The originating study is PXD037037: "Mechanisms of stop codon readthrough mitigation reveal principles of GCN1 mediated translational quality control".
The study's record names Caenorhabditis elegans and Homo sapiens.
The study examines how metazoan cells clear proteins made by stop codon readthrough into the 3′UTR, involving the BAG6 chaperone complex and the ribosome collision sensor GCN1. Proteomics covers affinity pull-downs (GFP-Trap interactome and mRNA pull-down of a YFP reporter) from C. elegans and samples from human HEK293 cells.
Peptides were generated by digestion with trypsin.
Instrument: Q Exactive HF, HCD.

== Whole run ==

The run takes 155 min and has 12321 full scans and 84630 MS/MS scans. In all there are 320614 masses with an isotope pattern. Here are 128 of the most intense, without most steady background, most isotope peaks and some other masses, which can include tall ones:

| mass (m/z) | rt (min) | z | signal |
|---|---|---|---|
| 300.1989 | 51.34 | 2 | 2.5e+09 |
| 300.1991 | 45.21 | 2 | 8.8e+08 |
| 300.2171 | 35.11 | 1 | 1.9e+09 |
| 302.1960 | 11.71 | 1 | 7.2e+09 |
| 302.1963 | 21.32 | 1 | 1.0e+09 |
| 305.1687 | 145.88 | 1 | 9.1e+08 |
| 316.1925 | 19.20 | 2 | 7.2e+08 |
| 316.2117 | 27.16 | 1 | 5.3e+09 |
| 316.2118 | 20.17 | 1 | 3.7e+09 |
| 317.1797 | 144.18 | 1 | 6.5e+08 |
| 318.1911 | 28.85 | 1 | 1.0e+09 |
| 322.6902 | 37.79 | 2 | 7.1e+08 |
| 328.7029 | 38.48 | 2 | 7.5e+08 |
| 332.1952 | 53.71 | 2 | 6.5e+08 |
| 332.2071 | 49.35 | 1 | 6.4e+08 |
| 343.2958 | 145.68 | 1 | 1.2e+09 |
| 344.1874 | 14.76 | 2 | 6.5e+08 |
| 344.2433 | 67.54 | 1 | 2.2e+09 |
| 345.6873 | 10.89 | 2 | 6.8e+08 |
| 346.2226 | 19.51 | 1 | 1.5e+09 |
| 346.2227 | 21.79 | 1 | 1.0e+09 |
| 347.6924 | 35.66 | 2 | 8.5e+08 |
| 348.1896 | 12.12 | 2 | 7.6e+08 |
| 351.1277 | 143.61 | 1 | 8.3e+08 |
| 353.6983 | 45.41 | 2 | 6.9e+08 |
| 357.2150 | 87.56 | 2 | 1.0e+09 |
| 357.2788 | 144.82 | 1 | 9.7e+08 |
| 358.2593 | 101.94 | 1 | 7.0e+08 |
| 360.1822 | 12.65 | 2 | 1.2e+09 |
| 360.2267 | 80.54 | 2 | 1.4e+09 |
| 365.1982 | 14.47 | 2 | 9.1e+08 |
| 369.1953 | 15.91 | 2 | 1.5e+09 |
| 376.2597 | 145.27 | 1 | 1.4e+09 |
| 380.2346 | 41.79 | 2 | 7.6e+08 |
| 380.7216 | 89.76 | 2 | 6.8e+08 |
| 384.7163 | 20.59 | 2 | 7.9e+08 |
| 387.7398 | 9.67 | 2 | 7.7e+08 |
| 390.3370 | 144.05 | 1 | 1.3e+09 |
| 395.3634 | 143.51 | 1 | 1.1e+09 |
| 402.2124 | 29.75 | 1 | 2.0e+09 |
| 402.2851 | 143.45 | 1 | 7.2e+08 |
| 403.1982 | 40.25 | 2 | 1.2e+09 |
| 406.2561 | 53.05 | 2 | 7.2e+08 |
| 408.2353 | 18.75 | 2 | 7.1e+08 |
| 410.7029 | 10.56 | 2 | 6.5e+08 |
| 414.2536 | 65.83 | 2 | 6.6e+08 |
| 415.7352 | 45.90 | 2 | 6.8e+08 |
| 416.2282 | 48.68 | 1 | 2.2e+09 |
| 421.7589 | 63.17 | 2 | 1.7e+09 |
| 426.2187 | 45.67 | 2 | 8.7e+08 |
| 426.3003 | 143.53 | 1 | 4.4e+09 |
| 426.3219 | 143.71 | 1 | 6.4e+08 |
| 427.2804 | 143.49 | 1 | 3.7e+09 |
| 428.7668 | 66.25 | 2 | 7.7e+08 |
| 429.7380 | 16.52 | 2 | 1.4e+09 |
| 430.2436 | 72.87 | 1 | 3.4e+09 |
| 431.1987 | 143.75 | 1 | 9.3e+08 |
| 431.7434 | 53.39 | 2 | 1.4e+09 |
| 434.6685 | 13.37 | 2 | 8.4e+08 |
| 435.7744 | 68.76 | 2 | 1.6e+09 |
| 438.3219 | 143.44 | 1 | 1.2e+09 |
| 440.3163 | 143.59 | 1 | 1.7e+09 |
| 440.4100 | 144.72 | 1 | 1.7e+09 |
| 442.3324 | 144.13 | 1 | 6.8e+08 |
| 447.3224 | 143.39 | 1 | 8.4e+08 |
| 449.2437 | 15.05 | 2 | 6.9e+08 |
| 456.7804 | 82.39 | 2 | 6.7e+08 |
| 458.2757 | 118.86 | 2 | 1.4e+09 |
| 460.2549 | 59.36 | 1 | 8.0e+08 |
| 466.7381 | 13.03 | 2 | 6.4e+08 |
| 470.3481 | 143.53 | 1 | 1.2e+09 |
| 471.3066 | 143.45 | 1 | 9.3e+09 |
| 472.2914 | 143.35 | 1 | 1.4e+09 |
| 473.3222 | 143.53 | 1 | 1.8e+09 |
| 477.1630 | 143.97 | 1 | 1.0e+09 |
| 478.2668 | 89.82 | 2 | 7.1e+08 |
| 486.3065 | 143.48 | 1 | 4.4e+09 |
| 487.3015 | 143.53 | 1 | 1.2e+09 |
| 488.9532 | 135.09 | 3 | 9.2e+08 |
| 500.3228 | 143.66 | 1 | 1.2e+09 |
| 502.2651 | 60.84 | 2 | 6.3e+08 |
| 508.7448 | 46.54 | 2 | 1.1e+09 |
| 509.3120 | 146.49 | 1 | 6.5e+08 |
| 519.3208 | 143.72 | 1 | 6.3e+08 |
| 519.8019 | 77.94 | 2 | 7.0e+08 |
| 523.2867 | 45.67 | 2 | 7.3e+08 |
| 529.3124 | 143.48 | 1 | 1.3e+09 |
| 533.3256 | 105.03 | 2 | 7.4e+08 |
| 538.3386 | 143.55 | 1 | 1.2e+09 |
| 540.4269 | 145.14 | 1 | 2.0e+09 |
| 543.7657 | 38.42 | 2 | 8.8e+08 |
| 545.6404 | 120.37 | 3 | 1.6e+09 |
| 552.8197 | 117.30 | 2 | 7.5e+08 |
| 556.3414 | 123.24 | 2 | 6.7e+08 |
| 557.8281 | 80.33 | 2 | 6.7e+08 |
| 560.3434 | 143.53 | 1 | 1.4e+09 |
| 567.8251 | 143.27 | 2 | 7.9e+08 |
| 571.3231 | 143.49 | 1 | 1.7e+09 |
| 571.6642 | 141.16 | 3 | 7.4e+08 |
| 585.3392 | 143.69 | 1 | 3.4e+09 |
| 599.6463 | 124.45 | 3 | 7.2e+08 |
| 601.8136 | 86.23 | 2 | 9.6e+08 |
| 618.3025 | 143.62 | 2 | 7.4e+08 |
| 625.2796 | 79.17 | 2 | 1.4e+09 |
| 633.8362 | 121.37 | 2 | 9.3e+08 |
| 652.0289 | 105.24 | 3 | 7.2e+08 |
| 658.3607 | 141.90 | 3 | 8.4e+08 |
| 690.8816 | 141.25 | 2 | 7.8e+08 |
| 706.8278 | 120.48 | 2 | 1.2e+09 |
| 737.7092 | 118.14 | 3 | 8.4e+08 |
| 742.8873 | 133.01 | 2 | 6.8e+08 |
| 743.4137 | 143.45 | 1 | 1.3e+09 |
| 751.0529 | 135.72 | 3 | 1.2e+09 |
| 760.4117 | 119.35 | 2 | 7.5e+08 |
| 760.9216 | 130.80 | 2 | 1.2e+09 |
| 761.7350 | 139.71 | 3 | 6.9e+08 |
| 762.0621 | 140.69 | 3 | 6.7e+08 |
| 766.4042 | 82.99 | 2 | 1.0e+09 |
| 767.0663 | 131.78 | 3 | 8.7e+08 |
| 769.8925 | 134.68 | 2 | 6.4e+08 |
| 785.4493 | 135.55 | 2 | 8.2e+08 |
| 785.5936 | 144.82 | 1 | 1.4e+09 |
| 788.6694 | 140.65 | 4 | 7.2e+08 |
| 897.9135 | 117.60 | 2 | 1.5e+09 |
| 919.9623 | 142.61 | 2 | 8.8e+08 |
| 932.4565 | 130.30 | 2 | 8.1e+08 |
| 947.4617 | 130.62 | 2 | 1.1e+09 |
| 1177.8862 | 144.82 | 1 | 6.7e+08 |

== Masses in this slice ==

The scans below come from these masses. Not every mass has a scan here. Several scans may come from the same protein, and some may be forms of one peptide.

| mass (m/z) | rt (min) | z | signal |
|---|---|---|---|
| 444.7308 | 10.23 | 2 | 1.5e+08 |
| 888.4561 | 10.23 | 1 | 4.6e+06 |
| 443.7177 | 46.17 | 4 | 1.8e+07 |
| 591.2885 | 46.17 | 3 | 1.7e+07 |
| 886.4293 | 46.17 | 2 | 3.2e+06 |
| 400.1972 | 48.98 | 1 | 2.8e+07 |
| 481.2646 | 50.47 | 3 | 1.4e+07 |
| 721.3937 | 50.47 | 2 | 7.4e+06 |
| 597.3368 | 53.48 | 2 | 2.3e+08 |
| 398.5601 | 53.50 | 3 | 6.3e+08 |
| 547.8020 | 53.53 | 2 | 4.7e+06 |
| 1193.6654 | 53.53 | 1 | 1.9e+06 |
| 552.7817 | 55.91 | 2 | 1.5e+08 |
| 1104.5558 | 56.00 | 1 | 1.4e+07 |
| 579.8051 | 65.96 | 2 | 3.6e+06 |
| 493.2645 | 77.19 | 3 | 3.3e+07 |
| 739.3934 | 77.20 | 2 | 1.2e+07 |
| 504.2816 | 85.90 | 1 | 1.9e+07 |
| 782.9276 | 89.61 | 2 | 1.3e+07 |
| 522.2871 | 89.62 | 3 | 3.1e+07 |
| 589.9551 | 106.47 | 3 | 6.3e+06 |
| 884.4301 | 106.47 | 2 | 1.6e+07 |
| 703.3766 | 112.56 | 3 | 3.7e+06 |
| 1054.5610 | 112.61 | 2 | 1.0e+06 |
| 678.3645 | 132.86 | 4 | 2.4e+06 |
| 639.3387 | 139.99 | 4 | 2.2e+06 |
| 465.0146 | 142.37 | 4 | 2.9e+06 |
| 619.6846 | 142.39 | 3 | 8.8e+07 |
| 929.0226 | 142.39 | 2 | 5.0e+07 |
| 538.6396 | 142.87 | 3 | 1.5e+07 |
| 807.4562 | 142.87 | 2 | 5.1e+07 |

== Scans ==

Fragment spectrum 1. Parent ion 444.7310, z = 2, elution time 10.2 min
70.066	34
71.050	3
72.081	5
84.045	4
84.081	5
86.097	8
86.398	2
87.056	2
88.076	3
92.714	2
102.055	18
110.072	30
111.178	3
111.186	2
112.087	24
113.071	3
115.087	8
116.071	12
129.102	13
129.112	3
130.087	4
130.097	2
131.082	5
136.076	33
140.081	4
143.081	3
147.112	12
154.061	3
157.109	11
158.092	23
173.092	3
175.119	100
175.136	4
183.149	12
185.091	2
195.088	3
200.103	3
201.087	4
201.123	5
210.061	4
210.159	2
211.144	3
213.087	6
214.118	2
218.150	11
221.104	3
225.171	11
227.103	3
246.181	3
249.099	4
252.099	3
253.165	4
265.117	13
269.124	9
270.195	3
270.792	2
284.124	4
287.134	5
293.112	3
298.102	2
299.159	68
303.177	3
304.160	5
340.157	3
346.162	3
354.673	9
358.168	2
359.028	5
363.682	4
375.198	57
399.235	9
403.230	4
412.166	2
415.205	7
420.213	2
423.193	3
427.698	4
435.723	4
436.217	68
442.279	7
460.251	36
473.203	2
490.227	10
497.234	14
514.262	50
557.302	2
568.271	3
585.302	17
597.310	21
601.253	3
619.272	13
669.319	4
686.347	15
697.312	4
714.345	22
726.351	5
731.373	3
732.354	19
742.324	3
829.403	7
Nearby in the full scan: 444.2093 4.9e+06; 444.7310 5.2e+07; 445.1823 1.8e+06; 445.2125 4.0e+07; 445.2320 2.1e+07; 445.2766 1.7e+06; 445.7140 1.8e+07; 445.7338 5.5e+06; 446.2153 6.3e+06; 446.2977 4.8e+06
Peaks accounted for:
y_1 175.119
y_2 304.160
y_3 375.198
y_4 490.227
y_5 619.272
y_6 732.354
b_2 270.195
b_3 399.235
b_4 514.262
b_5 585.302
b_6 714.345
y_1-H2O 157.109
y_1-NH3 158.092
y_2-NH3 287.134
y_3-NH3 358.168
y_4-NH3 473.203
y_5-H2O 601.253
b_2-NH3 253.165
b_4-NH3 497.234
b_5-NH3 568.271
b_6-NH3 697.312
a_1 129.112
a_5 557.302
a_6 686.347
precursor-H2O 2+ 435.723
precursor-NH3 2+ 436.217
AE-CO internal 173.092
AE internal 201.087
immonium E-H2O 84.045
immonium L/I 86.097
immonium E 102.055
immonium R-NH3 112.087
Peptide: RLEDAER (confident)
Likely interfering peptide: YEHGVER/2 at m/z 445.21, with b_2 293.112, y_3 403.230, y_4 460.251, y_5 597.310, y_6 726.351

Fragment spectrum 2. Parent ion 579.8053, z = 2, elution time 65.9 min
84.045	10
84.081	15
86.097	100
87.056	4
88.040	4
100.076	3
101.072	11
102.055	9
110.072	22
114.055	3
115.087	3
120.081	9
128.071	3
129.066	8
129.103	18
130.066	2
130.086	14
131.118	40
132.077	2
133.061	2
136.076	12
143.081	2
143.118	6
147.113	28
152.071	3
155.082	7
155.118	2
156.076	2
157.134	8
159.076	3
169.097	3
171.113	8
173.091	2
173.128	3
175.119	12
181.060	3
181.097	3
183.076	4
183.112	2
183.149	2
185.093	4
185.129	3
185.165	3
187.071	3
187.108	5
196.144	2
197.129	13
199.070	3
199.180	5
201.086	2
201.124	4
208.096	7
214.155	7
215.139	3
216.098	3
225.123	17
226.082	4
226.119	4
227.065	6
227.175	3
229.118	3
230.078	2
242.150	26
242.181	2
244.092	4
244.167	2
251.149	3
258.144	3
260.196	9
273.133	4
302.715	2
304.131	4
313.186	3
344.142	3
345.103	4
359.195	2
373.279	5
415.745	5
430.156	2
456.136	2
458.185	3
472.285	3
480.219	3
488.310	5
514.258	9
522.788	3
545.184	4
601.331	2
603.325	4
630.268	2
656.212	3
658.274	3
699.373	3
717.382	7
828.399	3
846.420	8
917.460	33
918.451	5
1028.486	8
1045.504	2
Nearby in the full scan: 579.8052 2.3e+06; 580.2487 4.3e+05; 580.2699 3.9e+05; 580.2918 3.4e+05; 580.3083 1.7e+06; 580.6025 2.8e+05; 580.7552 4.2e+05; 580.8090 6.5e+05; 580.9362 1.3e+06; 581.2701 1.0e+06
Peaks accounted for:
y_1 147.113
y_2 260.196
y_3 373.279
y_4 488.310
y_5 603.325
y_6 717.382
y_6 2+ 359.195
y_7 846.420
y_8 917.460
y_9 1045.504
b_2 242.150
b_3 313.186
y_1-H2O 129.103
y_1-NH3 130.086
y_6-H2O 699.373
y_7-H2O 828.399
y_9-NH3 1028.486
y_9-H2O 2+ 514.258
b_2-NH3 225.123
a_2 214.155
AE-CO internal 173.091
AE-H2O internal 183.076
LL-CO internal 199.180
AE internal 201.086
DL-CO internal 201.124
EN-CO internal 216.098
EN-H2O internal 226.082
LL internal 227.175
DL internal 229.118
NN[Deamidated] internal 230.078
EN internal 244.092
NN[Deamidated]D internal 345.103
AENN[Deamidated] internal 430.156
NN[Deamidated]DL internal 458.185
immonium E-H2O 84.045
immonium K-NH3 84.081
immonium L/I 86.097
immonium N 87.056
immonium D 88.040
immonium Q 101.072
immonium E 102.055
Peptide: LQAENN[Deamidated]DLLK (likely); or LQAEN[Deamidated]NDLLK (unlikely)

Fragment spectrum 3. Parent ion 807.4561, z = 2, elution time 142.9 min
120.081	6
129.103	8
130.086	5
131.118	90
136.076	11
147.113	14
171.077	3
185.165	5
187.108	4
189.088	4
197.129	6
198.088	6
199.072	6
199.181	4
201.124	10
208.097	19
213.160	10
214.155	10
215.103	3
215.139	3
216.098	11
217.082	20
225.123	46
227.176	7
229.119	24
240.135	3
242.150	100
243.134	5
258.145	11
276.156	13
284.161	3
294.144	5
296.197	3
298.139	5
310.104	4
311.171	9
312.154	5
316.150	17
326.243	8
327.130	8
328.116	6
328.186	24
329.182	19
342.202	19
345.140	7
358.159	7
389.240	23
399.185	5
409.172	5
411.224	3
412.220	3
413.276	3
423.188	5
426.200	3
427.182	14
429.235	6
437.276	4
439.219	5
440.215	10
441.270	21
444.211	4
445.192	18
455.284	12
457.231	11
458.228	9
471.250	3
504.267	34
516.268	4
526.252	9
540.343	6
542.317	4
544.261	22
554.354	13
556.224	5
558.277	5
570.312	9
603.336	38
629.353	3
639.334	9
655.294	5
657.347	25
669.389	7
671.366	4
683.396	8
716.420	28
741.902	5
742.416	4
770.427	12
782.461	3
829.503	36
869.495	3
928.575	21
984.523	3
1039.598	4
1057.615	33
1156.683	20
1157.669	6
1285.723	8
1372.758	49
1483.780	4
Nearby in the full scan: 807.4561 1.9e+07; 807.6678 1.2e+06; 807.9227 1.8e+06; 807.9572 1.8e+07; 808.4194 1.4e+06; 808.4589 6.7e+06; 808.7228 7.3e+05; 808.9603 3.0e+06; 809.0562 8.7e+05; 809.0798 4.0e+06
Peaks accounted for:
y_1 147.113
y_2 276.156
y_3 389.240
y_4 504.267
y_5 603.336
y_6 716.420
y_7 829.503
y_8 928.575
y_9 1057.615
y_10 1156.683
y_11 1285.723
y_12 1372.758
b_2 242.150
b_3 329.182
b_4 458.228
y_1-H2O 129.103
y_1-NH3 130.086
y_2-H2O 258.145
y_9-H2O 1039.598
y_13-NH3 1483.780
y_13-H2O 2+ 741.902
b_2-NH3 225.123
b_3-H2O 311.171
b_3-NH3 312.154
b_4-H2O 440.215
a_2 214.155
VL-CO internal 185.165
VD-CO internal 187.108
SE-CO internal 189.088
QS-H2O internal 198.088
SE-H2O internal 199.072
LI-CO internal 199.181
EV-CO internal 201.124
VL internal 213.160
VD internal 215.103
LE-CO internal 215.139
QS internal 216.098
SE internal 217.082
LI internal 227.176
EV internal 229.119
LE internal 243.134
SEV-H2O internal 298.139
SEV internal 316.150
VLI internal 326.243
QSE-H2O internal 327.130
VEV internal 328.186
EVL internal 342.202
QSE internal 345.140
EVE internal 358.159
VEVL internal 441.270
QSEV internal 444.211
SEVE internal 445.192
EVLI internal 455.284
EVEV internal 457.231
Peptide: LQSEVEVLIVDLEK (confident)

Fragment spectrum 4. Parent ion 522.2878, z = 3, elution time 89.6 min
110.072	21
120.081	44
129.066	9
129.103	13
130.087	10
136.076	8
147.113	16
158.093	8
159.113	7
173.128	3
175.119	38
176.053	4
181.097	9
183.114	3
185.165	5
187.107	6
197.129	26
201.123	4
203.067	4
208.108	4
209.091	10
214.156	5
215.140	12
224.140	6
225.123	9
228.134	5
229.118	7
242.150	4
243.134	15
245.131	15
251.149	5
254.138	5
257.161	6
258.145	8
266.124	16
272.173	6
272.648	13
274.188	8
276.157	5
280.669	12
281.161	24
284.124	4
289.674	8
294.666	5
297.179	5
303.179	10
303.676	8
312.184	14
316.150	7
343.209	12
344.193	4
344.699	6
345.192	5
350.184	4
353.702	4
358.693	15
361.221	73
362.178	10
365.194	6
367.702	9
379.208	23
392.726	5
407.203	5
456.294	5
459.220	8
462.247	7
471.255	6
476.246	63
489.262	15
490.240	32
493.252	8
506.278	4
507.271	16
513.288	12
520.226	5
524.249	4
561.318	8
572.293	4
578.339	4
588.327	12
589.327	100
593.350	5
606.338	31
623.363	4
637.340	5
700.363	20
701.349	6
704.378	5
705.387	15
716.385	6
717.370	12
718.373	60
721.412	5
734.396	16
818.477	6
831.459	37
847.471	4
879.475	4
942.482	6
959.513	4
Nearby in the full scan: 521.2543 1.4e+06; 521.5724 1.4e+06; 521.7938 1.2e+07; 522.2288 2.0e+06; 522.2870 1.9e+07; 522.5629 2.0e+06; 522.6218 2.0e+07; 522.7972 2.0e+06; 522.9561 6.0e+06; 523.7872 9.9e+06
Peaks accounted for:
y_1 175.119
y_2 274.188
y_3 361.221
y_4 476.246
y_5 589.327
y_6 718.373
y_7 831.459
y_8 959.513
b_2 242.150
b_3 379.208
b_4 507.271
b_4 2+ 254.138
b_5 606.338
b_5 2+ 303.676
b_6 734.396
b_6 2+ 367.702
b_7 847.471
y_1-NH3 158.093
y_2-NH3 257.161
y_3-H2O 343.209
y_3-NH3 344.193
y_4-NH3 459.220
y_6-H2O 700.363
y_6-NH3 701.349
y_8-NH3 942.482
y_8-H2O 2+ 471.255
b_2-H2O 224.140
b_2-NH3 225.123
b_3-NH3 362.178
b_4-H2O 489.262
b_4-NH3 490.240
b_4-H2O 2+ 245.131
b_5-H2O 588.327
b_5-H2O 2+ 294.666
b_6-H2O 716.385
b_6-NH3 717.370
b_6-H2O 2+ 358.693
b_11-H2O 2+ 637.340
a_2 214.156
a_5 578.339
SV-CO internal 159.113
SV internal 187.107
LD-CO internal 201.123
DS internal 203.067
LE-CO internal 215.140
QV internal 228.134
LD internal 229.118
LE internal 243.134
LH internal 251.149
HQ internal 266.124
LDS internal 316.150
HQV internal 365.194
HQVQ internal 493.252
immonium H 110.072
Peptide: QLHQVQLELDSVR (confident)

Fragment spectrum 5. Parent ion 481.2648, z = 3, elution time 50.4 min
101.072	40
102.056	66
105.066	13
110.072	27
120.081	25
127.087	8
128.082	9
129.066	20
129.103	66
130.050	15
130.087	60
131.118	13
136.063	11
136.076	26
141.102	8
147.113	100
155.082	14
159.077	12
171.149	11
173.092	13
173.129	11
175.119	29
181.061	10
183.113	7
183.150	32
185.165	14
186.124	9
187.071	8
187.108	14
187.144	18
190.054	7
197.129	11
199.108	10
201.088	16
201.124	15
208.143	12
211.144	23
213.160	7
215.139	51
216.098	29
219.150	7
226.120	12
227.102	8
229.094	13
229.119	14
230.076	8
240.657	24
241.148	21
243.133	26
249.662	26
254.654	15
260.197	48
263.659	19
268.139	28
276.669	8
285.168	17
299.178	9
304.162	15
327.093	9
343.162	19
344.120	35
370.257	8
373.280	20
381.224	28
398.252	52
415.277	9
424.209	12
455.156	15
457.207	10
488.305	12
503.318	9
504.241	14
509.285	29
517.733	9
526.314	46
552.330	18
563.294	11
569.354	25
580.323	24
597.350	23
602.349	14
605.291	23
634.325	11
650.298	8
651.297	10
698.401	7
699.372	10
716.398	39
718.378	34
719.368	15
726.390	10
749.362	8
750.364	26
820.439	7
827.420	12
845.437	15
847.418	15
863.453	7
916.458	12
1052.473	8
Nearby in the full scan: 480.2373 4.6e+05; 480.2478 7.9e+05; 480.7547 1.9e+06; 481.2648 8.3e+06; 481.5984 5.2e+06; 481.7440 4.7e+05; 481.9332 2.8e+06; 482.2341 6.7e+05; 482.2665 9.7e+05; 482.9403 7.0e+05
Peaks accounted for:
y_1 147.113
y_2 260.197
y_3 373.280
y_3 2+ 187.144
y_4 488.305
y_5 602.349
y_6 716.398
y_7 845.437
b_2 285.168
b_3 398.252
b_4 526.314
b_4 2+ 263.659
b_5 597.350
b_5 2+ 299.178
b_6 726.390
y_1-H2O 129.103
y_1-NH3 130.087
y_6-NH3 699.372
y_7-H2O 827.420
b_2-NH3 268.139
b_3-NH3 381.224
b_4-NH3 509.285
b_4-H2O 2+ 254.654
b_5-NH3 580.323
b_9-NH3 1052.473
a_1 101.072
a_3 370.257
a_5 569.354
NDL internal 343.162
NND internal 344.120
NNDL internal 457.207
immonium E 102.056
Peptide: QRLQAENNDLLK (confident)

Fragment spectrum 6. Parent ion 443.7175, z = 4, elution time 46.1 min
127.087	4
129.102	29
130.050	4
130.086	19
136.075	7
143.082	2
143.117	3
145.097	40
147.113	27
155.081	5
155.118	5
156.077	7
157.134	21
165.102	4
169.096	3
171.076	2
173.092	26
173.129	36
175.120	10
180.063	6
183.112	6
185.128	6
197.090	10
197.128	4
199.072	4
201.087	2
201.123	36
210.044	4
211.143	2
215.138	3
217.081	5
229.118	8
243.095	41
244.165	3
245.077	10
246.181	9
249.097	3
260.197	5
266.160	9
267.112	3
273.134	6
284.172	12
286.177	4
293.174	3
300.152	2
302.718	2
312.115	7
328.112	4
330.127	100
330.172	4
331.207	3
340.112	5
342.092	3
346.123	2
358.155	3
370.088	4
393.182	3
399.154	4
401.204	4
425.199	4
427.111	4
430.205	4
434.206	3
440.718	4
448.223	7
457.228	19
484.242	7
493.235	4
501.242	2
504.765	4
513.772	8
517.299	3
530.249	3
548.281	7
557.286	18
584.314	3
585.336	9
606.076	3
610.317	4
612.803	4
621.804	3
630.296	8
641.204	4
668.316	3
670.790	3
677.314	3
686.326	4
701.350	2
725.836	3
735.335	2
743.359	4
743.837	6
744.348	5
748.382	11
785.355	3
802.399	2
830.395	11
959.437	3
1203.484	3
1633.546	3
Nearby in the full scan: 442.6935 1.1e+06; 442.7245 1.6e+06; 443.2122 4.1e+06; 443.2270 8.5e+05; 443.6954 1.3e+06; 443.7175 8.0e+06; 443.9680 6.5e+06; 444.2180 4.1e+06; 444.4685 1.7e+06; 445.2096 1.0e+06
Peaks accounted for:
y_1 147.113
y_2 284.172
y_8 2+ 457.228
y_9 2+ 513.772
y_10 2+ 557.286
y_11 2+ 621.804
y_12 2+ 686.326
y_13 2+ 743.837
b_2 173.092
b_3 286.177
b_4 401.204
b_5 530.249
y_1-H2O 129.102
y_1-NH3 130.086
y_2-H2O 266.160
y_8-H2O 2+ 448.223
y_9-H2O 2+ 504.765
y_10-H2O 2+ 548.281
y_11-H2O 2+ 612.803
y_12-H2O 2+ 677.314
y_13-NH3 2+ 735.335
b_2-H2O 155.081
a_2 145.097
EES-H2O internal 328.112
EES internal 346.123
ARSD internal 430.205
Peptide: TALDEESIARSDAEHK (confident)

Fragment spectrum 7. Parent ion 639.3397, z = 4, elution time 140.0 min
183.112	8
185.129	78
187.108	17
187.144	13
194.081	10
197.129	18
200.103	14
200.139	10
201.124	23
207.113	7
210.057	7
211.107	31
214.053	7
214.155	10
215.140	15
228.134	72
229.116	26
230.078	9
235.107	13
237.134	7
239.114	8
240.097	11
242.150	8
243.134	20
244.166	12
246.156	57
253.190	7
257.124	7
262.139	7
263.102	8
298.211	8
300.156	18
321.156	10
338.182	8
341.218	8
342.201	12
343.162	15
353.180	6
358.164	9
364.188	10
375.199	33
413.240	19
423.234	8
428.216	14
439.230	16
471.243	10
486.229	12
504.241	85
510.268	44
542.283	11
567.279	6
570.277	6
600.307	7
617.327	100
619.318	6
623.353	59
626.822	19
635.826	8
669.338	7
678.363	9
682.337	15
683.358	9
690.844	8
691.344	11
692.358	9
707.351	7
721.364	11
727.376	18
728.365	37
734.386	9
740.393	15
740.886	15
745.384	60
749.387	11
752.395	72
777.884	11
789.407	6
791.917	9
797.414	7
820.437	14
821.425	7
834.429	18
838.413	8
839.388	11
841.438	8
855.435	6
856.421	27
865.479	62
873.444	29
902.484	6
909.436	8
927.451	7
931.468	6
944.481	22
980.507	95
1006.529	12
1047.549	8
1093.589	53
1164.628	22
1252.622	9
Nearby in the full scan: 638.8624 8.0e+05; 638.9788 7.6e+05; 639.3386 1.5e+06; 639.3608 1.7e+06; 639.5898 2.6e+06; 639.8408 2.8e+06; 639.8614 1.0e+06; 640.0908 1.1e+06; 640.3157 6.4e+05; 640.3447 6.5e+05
Peaks accounted for:
y_2 246.156
y_3 375.199
y_4 504.241
y_5 617.327
y_6 745.384
y_7 873.444
y_8 944.481
b_2 228.134
b_3 341.218
b_9 1047.549
b_12 2+ 749.387
b_18 3+ 727.376
y_4-H2O 486.229
y_6-NH3 728.365
y_6-H2O 2+ 364.188
y_7-H2O 855.435
y_7-NH3 856.421
y_7-H2O 2+ 428.216
y_8-NH3 927.451
b_2-NH3 211.107
b_8-NH3 931.468
b_13-NH3 2+ 797.414
a_2 200.139
LDN internal 343.162
HVK[Carboxymethyl] internal 423.234
Peptide: VQLDNLQHVK[Carboxymethyl]YTLAQQLEEAR (likely)

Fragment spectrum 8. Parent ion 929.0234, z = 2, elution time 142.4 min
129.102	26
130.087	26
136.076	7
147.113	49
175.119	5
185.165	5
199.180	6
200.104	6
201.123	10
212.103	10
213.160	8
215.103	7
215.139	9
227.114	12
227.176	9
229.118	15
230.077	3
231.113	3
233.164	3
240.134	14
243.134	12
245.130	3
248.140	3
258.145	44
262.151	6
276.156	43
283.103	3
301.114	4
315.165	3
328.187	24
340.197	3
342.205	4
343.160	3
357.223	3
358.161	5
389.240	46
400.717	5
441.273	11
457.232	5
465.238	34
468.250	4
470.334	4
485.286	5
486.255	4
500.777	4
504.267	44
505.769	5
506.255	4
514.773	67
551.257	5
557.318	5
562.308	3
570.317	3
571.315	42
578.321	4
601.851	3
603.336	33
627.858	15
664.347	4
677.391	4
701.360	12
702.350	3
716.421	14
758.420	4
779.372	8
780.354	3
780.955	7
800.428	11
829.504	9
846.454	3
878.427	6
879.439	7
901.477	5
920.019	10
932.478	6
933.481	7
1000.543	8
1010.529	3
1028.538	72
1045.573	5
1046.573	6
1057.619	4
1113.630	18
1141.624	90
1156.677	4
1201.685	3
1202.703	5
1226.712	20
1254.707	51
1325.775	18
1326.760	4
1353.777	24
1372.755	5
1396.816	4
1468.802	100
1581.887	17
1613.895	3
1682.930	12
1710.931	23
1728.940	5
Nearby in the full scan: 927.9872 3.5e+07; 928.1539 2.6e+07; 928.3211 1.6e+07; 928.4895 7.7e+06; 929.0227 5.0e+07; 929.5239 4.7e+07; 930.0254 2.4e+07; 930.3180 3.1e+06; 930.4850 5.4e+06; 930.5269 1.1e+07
Compared with scan 3, this peptide measures about 243.13 Da heavier. Shared peaks include scan 3's y_3, y_4, y_5, y_6, y_7, y_9, y_10 and y_12. Moved by the same mass: that scan's b_2 to 485.286 (b_4 here), b_4 to 701.360 (b_6 here).
Peaks accounted for:
y_1 147.113
y_2 276.156
y_3 389.240
y_4 504.267
y_5 603.336
y_6 716.421
y_7 829.504
y_9 1057.619
y_10 1156.677
y_12 1372.755
y_14 1613.895
b_3 357.223
b_4 485.286
b_6 701.360
b_7 800.428
b_8 2+ 465.238
b_9 1028.538
b_9 2+ 514.773
b_10 1141.624
b_10 2+ 571.315
b_11 1254.707
b_11 2+ 627.858
b_12 1353.777
b_12 2+ 677.391
b_13 1468.802
b_14 1581.887
b_15 1710.931
y_1-H2O 129.102
y_1-NH3 130.087
y_2-H2O 258.145
y_4-H2O 486.255
b_2-NH3 227.114
b_3-NH3 340.197
b_9-H2O 1010.529
b_9-H2O 2+ 505.769
b_9-NH3 2+ 506.255
b_10-H2O 2+ 562.308
a_9 1000.543
a_10 1113.630
a_11 1226.712
a_12 1325.775
a_15 1682.930
precursor-H2O 2+ 920.019
VL-CO internal 185.165
LI-CO internal 199.180
EV-CO internal 201.123
VL internal 213.160
VD internal 215.103
LE-CO internal 215.139
LI internal 227.176
EV internal 229.118
LE internal 243.134
VEV internal 328.187
EVL internal 342.205
EVE internal 358.161
VEVL internal 441.273
EVEV internal 457.232
Peptide: SRLQSEVEVLIVDLEK (confident)

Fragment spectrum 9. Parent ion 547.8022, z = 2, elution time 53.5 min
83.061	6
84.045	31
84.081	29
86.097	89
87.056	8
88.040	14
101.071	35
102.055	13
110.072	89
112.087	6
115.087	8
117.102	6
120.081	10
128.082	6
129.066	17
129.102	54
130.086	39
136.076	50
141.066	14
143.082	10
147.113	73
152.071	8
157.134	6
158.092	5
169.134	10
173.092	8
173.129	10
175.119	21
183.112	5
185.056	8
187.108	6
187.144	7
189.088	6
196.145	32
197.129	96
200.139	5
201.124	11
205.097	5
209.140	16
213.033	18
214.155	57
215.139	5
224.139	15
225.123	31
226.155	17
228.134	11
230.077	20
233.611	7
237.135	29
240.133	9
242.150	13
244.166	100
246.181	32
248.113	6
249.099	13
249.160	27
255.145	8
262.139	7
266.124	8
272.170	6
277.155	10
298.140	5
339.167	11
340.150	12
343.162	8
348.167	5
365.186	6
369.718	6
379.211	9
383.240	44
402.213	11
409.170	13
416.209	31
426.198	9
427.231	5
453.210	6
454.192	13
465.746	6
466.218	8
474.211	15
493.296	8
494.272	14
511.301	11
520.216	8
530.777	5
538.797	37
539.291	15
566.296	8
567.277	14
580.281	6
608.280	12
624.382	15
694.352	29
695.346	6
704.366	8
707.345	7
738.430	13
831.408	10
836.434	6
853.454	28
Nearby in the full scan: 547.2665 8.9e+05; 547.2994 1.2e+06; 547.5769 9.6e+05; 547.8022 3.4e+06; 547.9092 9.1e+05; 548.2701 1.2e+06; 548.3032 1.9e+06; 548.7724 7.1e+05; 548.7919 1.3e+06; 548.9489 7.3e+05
Peaks accounted for:
y_1 147.113
y_2 246.181
y_3 383.240
y_4 511.301
y_5 624.382
y_6 738.430
y_6 2+ 369.718
y_7 853.454
y_7 2+ 427.231
b_2 242.150
y_1-H2O 129.102
y_1-NH3 130.086
y_4-NH3 494.272
y_7-NH3 836.434
b_2-H2O 224.139
b_2-NH3 225.123
b_3-H2O 339.167
b_3-NH3 340.150
b_4-H2O 453.210
b_4-NH3 454.192
b_5-H2O 566.296
b_5-NH3 567.277
b_6-H2O 694.352
b_7-H2O 831.408
b_7-H2O 2+ 416.209
b_8-H2O 2+ 465.746
a_1 101.071
a_2 214.155
precursor-H2O 2+ 538.797
precursor-NH3 2+ 539.291
NL-CO internal 200.139
HV-CO internal 209.140
NL internal 228.134
DN internal 230.077
HV internal 237.135
QH internal 266.124
LDN internal 343.162
LQH internal 379.211
immonium Q-NH3 84.045
immonium K-NH3 84.081
immonium L/I 86.097
immonium N 87.056
immonium D 88.040
immonium H 110.072
Peptide: QLDNLQHVK (confident)

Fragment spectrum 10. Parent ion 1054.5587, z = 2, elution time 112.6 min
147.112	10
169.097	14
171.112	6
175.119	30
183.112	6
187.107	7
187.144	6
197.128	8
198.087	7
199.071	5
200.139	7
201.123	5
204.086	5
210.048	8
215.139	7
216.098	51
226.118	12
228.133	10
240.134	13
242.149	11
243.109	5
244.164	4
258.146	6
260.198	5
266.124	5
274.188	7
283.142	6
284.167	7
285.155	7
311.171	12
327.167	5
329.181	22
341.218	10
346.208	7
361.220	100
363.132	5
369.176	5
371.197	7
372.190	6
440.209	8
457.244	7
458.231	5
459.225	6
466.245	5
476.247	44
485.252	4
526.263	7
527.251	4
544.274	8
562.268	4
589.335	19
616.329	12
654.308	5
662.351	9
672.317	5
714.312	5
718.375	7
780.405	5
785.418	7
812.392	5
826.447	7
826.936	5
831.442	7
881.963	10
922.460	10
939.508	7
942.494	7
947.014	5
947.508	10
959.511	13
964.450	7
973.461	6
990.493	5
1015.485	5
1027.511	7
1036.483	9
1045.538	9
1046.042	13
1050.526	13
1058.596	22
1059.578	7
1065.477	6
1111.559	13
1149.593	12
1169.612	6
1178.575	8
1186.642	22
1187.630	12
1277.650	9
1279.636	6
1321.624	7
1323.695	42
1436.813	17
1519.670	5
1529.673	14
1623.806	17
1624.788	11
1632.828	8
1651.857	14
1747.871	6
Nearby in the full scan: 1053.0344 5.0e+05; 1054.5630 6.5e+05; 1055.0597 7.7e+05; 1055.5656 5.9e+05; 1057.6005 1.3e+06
Relative to scan 4, this peptide measures about 543.26 Da heavier. Shared peaks include that scan's y_1, y_2, y_3, y_4, y_5, y_6, y_7 and y_8. Moved by the same mass: scan 4's b_2 to 785.418 (b_7 here), b_3 to 922.460 (b_8 here), b_4 to 1050.526 (b_9 here), b_5 to 1149.593 (b_10 here), b_6 to 1277.650 (b_11 here).
Peaks accounted for:
y_1 175.119
y_2 274.188
y_3 361.220
y_4 476.247
y_5 589.335
y_6 718.375
y_7 831.442
y_8 959.511
y_9 1058.596
y_10 1186.642
y_11 1323.695
y_11 2+ 662.351
y_12 1436.813
y_14 1651.857
y_14 2+ 826.447
y_16 2+ 947.014
b_2 216.098
b_3 329.181
b_4 457.244
b_5 544.274
b_7 785.418
b_8 922.460
b_9 1050.526
b_10 1149.593
b_11 1277.650
b_15 1747.871
y_4-H2O 458.231
y_4-NH3 459.225
y_8-NH3 942.494
y_10-NH3 1169.612
y_15-NH3 2+ 881.963
b_2-H2O 198.087
b_2-NH3 199.071
b_3-H2O 311.171
b_4-NH3 440.209
b_5-H2O 526.263
b_5-NH3 527.251
b_6-H2O 654.308
precursor-H2O 2+ 1045.538
precursor-NH3 2+ 1046.042
SV-H2O internal 169.097
SV internal 187.107
QV-CO internal 200.139
QV internal 228.133
QL internal 242.149
HQ internal 266.124
VQL internal 341.218
y_16 2+ isotope 947.508
Peptide: SQLQSQLHQVQLELDSVR (confident)

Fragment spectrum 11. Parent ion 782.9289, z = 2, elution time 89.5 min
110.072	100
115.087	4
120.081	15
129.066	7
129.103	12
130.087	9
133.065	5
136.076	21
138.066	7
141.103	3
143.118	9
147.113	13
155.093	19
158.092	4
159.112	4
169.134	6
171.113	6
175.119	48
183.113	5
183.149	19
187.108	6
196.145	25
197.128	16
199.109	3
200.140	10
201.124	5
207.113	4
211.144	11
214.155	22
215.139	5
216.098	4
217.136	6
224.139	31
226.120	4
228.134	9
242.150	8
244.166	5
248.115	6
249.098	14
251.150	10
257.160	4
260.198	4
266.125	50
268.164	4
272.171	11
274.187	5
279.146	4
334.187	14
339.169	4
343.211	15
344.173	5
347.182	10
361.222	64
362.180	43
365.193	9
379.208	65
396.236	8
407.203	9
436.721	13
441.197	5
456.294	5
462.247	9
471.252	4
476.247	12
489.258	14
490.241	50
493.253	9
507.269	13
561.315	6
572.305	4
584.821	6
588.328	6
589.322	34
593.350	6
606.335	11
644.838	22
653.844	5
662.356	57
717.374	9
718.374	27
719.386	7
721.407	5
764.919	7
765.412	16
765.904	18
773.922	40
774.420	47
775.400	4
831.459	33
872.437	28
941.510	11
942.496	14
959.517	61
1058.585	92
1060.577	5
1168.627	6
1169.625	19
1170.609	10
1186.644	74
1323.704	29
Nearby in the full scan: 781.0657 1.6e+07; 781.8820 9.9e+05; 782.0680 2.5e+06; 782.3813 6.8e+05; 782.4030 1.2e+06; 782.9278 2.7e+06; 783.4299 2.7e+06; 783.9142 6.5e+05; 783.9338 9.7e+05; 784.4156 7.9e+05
Same neutral mass as scan 4, at another charge and at about the same time. Shared peaks include scan 4's b_5, y_1, y_2, y_3, y_4, y_6, y_7 and y_8.
Peaks accounted for:
y_1 175.119
y_2 274.187
y_3 361.222
y_4 476.247
y_6 718.374
y_7 831.459
y_8 959.517
y_9 1058.585
y_10 1186.644
y_11 1323.704
y_11 2+ 662.356
b_2 242.150
b_3 379.208
b_4 507.269
b_5 606.335
y_1-NH3 158.092
y_2-NH3 257.160
y_3-H2O 343.211
y_5-NH3 572.305
y_8-H2O 941.510
y_8-NH3 942.496
y_8-H2O 2+ 471.252
y_10-H2O 1168.627
y_10-NH3 1169.625
y_10-H2O 2+ 584.821
y_11-NH3 2+ 653.844
b_2-H2O 224.139
b_3-NH3 362.180
b_4-H2O 489.258
b_4-NH3 490.241
b_5-H2O 588.328
b_6-NH3 717.374
a_2 214.155
precursor-H2O 2+ 773.922
precursor-NH3 2+ 774.420
SV-CO internal 159.112
SV internal 187.108
QV-CO internal 200.140
QV internal 228.134
LH internal 251.150
HQ internal 266.125
HQV internal 365.193
HQVQ internal 493.253
immonium H 110.072
Peptide: QLHQVQLELDSVR (confident)

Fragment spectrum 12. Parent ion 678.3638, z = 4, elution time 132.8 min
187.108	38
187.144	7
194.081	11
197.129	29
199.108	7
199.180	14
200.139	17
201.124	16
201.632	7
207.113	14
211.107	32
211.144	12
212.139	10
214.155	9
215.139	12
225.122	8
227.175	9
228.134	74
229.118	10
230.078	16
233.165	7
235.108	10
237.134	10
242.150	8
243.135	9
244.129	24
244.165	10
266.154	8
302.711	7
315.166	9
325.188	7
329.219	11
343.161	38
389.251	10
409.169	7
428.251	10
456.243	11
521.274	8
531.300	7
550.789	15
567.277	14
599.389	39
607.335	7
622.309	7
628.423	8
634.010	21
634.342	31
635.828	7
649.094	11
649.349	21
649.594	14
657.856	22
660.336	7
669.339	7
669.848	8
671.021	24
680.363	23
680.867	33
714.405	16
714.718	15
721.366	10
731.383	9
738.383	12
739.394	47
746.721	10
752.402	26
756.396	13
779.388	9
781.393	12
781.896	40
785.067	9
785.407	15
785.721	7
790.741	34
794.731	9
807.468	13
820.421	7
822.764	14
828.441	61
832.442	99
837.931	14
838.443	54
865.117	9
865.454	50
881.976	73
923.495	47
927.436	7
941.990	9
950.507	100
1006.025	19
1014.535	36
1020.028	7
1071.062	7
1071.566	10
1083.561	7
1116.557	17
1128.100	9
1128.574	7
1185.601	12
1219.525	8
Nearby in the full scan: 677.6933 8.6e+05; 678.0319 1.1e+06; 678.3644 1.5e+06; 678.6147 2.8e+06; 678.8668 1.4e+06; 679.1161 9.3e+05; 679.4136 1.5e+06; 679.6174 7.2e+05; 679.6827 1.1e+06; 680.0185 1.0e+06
Peaks accounted for:
y_3 2+ 201.632
y_4 531.300
y_4 2+ 266.154
y_5 660.336
y_9 2+ 550.789
y_10 2+ 607.335
y_11 2+ 657.856
y_12 2+ 739.394
y_13 2+ 832.442
y_14 2+ 881.976
y_15 2+ 950.507
y_15 3+ 634.010
y_16 2+ 1014.535
y_17 2+ 1071.062
y_18 2+ 1128.100
y_18 3+ 752.402
y_19 2+ 1185.601
y_19 3+ 790.741
y_20 3+ 828.441
b_2 228.134
b_4 456.243
y_6-NH3 756.396
y_9-NH3 1083.561
y_11-NH3 2+ 649.349
y_15-NH3 2+ 941.990
y_16-NH3 2+ 1006.025
b_2-NH3 211.107
a_2 200.139
a_4 428.251
TL-CO internal 187.144
TL-H2O internal 197.129
LD-CO internal 201.124
QL-CO internal 214.155
TL internal 215.139
LE-H2O internal 225.122
LD internal 229.118
DN internal 230.078
HV internal 237.134
QL internal 242.150
LE internal 243.135
LDN internal 343.161
y_15 3+ isotope 634.342
y_17 2+ isotope 1071.566
Peptide: VQLDNLQHVK[Carboxymethyl]YTLAQQLEEARR (likely)

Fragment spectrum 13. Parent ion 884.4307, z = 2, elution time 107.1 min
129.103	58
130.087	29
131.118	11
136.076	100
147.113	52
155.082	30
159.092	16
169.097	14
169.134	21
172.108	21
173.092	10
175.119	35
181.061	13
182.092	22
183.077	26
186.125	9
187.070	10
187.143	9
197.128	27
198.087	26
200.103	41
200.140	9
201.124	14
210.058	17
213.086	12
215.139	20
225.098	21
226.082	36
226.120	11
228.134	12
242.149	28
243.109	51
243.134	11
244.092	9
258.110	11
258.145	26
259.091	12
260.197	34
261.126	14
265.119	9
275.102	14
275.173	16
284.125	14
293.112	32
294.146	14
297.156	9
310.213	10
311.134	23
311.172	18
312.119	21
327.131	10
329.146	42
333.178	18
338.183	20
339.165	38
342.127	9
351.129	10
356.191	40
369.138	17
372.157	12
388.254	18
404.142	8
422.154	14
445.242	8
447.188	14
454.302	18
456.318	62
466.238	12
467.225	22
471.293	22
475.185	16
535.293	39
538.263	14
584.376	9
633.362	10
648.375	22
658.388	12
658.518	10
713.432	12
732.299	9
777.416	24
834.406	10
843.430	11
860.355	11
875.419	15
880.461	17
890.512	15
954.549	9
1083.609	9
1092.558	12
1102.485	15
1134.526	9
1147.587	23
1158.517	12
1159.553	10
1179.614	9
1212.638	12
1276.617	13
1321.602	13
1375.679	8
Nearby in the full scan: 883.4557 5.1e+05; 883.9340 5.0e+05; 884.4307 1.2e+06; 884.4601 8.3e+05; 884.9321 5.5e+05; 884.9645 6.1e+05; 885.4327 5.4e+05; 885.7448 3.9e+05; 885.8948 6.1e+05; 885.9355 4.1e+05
Peaks accounted for:
y_1 147.113
y_2 275.173
y_3 388.254
y_4 535.293
y_5 648.375
y_6 777.416
y_7 890.512
y_9 1147.587
b_2 200.103
b_3 329.146
y_1-H2O 129.103
y_1-NH3 130.087
y_2-NH3 258.145
y_4-CH4SO 471.293
y_5-CH4SO 584.376
y_9-CH4SO 1083.609
y_10-CH4SO 1212.638
b_2-H2O 182.092
b_2-NH3 183.077
b_3-H2O 311.134
b_3-NH3 312.119
b_4-NH3 475.185
a_2 172.108
precursor-H2O 2+ 875.419
EYE-H2O internal 404.142
EYE internal 422.154
immonium Y 136.076
Peptide: QAEYEEQIEIM[Oxidation]LQK (confident)

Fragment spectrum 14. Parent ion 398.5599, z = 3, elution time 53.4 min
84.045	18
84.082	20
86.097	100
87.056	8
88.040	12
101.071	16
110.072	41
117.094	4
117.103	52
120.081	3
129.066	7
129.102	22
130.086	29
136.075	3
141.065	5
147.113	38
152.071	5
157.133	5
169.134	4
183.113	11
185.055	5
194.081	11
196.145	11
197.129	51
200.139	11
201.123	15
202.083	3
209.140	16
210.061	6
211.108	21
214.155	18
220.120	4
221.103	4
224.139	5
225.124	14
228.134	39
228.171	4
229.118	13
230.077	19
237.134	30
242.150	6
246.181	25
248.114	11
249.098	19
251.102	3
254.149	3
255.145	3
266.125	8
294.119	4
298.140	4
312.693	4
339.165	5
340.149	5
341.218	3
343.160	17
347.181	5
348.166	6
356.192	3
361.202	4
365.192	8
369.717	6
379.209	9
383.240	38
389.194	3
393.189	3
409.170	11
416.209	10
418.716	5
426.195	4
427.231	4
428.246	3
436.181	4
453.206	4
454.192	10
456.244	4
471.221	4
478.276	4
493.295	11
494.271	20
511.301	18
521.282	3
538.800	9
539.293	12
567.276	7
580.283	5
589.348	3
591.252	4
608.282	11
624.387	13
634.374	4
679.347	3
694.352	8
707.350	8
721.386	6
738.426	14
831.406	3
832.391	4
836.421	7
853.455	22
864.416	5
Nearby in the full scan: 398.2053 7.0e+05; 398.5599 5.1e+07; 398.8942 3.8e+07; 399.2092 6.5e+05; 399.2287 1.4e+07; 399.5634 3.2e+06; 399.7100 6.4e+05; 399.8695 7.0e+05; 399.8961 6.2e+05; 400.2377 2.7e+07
Compared with scan 9, the neutral mass is about 99.07 Da heavier. The two peak together, so the shorter may have broken off the longer in the ion source. The peaks in common include scan 9's y_2, y_3, y_4, y_5, y_6, y_6 2+, y_7 and y_7 2+. Shifted by that mass: that scan's b_2 to 341.218 (b_3 here).
Peaks accounted for:
y_1 147.113
y_2 246.181
y_3 383.240
y_4 511.301
y_5 624.387
y_5 2+ 312.693
y_6 738.426
y_6 2+ 369.717
y_7 853.455
y_7 2+ 427.231
b_2 228.134
b_3 341.218
b_4 456.244
y_1-H2O 129.102
y_1-NH3 130.086
y_2-H2O 228.171
y_4-NH3 494.271
y_6-NH3 2+ 361.202
y_7-NH3 836.421
y_7-NH3 2+ 418.716
y_9-H2O 2+ 538.800
y_9-NH3 2+ 539.293
b_2-NH3 211.108
a_2 200.139
LD-CO internal 201.123
DN-CO internal 202.083
HV-CO internal 209.140
QL-CO internal 214.155
LD internal 229.118
DN internal 230.077
HV internal 237.134
QL internal 242.150
QH internal 266.125
LDN internal 343.160
NLQ internal 356.192
QHV internal 365.192
LQH internal 379.209
QLDN internal 471.221
LQHV internal 478.276
immonium Q-NH3 84.045
immonium K-NH3 84.082
immonium L/I 86.097
immonium N 87.056
immonium D 88.040
immonium Q 101.071
immonium H 110.072
Peptide: VQLDNLQHVK (confident)

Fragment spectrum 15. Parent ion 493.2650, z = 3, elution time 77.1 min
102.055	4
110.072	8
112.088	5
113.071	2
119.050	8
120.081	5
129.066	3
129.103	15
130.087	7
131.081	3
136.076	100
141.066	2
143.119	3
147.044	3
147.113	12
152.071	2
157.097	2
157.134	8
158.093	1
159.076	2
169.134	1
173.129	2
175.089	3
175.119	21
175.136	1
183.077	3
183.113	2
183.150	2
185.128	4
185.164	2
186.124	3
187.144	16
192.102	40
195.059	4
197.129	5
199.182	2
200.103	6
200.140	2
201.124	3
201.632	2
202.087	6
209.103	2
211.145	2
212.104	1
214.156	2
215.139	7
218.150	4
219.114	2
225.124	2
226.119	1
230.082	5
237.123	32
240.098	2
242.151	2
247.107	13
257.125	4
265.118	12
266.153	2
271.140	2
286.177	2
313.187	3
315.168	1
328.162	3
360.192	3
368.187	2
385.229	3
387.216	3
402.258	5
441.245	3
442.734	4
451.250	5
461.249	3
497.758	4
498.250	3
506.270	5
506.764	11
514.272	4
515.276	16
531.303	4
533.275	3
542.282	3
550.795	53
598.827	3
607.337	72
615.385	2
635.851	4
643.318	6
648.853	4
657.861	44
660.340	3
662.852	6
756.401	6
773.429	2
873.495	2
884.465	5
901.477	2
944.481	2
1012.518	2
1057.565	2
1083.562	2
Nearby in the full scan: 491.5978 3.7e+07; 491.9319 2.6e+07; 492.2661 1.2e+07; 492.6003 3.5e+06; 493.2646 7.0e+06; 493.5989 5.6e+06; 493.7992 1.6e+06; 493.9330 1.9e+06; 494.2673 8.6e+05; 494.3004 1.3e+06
Peaks accounted for:
y_1 175.119
y_3 402.258
y_3 2+ 201.632
y_4 531.303
y_4 2+ 266.153
y_5 660.340
y_6 773.429
y_6 2+ 387.216
y_7 901.477
y_7 2+ 451.250
y_8 2+ 515.276
y_9 2+ 550.795
y_10 2+ 607.337
y_11 2+ 657.861
b_2 265.118
y_1-NH3 158.093
y_3-NH3 385.229
y_4-NH3 514.272
y_5-NH3 643.318
y_6-NH3 756.401
y_7-NH3 884.465
y_7-NH3 2+ 442.734
y_8-NH3 1012.518
y_8-H2O 2+ 506.270
y_8-NH3 2+ 506.764
y_9-NH3 1083.562
y_9-NH3 2+ 542.282
y_10-NH3 2+ 598.827
y_11-H2O 2+ 648.853
b_2-H2O 247.107
b_3-H2O 360.192
a_2 237.123
LA-CO internal 157.134
LA internal 185.128
TL-CO internal 187.144
TL-H2O internal 197.129
AQ internal 200.103
QL-CO internal 214.156
TL internal 215.139
QL internal 242.151
QQ internal 257.125
TLA internal 286.177
LAQ internal 313.187
AQQ internal 328.162
LAQQ internal 441.245
immonium E 102.055
immonium R-NH3 112.088
immonium Y 136.076
Peptide: YTLAQQLEEARR (confident)

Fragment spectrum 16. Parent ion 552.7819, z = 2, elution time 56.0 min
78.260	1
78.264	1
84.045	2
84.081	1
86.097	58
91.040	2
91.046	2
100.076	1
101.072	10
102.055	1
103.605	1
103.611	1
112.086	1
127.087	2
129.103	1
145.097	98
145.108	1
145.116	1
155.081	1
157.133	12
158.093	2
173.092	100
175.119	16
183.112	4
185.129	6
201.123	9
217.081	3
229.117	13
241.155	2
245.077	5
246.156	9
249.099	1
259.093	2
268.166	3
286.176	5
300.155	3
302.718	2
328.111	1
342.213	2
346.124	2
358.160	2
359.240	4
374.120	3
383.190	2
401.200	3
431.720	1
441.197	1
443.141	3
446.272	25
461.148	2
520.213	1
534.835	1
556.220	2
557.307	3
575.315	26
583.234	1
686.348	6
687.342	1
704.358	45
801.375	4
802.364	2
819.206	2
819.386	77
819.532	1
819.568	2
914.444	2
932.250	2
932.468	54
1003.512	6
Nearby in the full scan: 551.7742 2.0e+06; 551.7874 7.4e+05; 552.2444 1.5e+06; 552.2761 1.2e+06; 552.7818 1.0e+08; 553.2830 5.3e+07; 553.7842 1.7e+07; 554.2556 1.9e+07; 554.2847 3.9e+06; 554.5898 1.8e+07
Compared with scan 6, the neutral mass is about 667.29 Da lighter. Shared peaks include scan 6's b_2, b_3 and b_4.
Peaks accounted for:
y_1 175.119
y_2 246.156
y_3 359.240
y_4 446.272
y_5 575.315
y_6 704.358
y_7 819.386
y_8 932.468
y_9 1003.512
b_2 173.092
b_3 286.176
b_4 401.200
y_1-NH3 158.093
y_3-NH3 342.213
y_5-H2O 557.307
y_6-H2O 686.348
y_7-H2O 801.375
y_7-NH3 802.364
b_2-H2O 155.081
b_3-H2O 268.166
b_4-H2O 383.190
a_2 145.097
AL-CO internal 157.133
SI-H2O internal 183.112
AL internal 185.129
SI internal 201.123
ES internal 217.081
LD internal 229.117
DE internal 245.077
EE internal 259.093
ALD internal 300.155
EES-H2O internal 328.111
EES internal 346.124
LDE internal 358.160
DEE internal 374.120
DEES internal 461.148
immonium E-H2O 84.045
immonium L/I 86.097
immonium E 102.055
immonium R-NH3 112.086
Peptide: TALDEESIAR (confident)

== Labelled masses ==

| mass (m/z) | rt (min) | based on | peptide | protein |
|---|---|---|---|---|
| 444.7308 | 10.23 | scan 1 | RLEDAER | unc-15 |
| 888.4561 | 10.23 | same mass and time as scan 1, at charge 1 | RLEDAER | unc-15 |
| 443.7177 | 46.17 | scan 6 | TALDEESIARSDAEHK | unc-15 |
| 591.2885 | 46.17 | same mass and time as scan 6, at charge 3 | TALDEESIARSDAEHK | unc-15 |
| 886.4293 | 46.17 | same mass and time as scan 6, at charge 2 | TALDEESIARSDAEHK | unc-15 |
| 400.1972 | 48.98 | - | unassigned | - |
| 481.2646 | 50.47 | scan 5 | QRLQAENNDLLK | unc-15 |
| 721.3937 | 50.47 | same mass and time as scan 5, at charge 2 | QRLQAENNDLLK | unc-15 |
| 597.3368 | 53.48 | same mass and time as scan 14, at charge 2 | VQLDNLQHVK | unc-15 |
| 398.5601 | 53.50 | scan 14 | VQLDNLQHVK | unc-15 |
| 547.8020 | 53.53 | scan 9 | QLDNLQHVK | unc-15 |
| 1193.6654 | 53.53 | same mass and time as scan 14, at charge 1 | VQLDNLQHVK | unc-15 |
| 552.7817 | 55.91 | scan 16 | TALDEESIAR | unc-15 |
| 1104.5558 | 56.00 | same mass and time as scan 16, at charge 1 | TALDEESIAR | unc-15 |
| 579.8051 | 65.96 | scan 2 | LQAENN[Deamidated]DLLK (site uncertain) | unc-15 |
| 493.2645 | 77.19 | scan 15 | YTLAQQLEEARR | unc-15 |
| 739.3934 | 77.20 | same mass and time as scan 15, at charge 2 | YTLAQQLEEARR | unc-15 |
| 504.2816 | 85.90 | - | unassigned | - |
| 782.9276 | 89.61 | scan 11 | QLHQVQLELDSVR | unc-15 |
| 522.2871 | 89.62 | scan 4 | QLHQVQLELDSVR | unc-15 |
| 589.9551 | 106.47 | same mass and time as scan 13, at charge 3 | QAEYEEQIEIM[Oxidation]LQK | unc-15 |
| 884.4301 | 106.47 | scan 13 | QAEYEEQIEIM[Oxidation]LQK | unc-15 |
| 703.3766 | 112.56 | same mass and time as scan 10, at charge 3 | SQLQSQLHQVQLELDSVR | unc-15 |
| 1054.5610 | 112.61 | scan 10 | SQLQSQLHQVQLELDSVR | unc-15 |
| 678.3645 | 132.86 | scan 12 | VQLDNLQHVK[Carboxymethyl]YTLAQQLEEARR (uncertain) | unc-15, if the peptide is right |
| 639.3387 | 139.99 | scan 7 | VQLDNLQHVK[Carboxymethyl]YTLAQQLEEAR (uncertain) | unc-15, if the peptide is right |
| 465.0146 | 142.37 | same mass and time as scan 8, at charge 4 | SRLQSEVEVLIVDLEK | unc-15 |
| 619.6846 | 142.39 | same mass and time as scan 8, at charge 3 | SRLQSEVEVLIVDLEK | unc-15 |
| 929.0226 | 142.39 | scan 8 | SRLQSEVEVLIVDLEK | unc-15 |
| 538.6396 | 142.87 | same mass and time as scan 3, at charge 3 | LQSEVEVLIVDLEK | unc-15 |
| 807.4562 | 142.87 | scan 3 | LQSEVEVLIVDLEK | unc-15 |

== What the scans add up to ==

- Scans 1, 2, 3, 4, 5, 6, 8, 9, 10, 11, 13, 14, 15 and 16: 13 peptides of Paramyosin (unc-15, P10567). These scans cover residues 205-216, 223-251, 254-287, 324-337 and 346-361 of its 872 residues. Scans 7 and 12 may belong here too.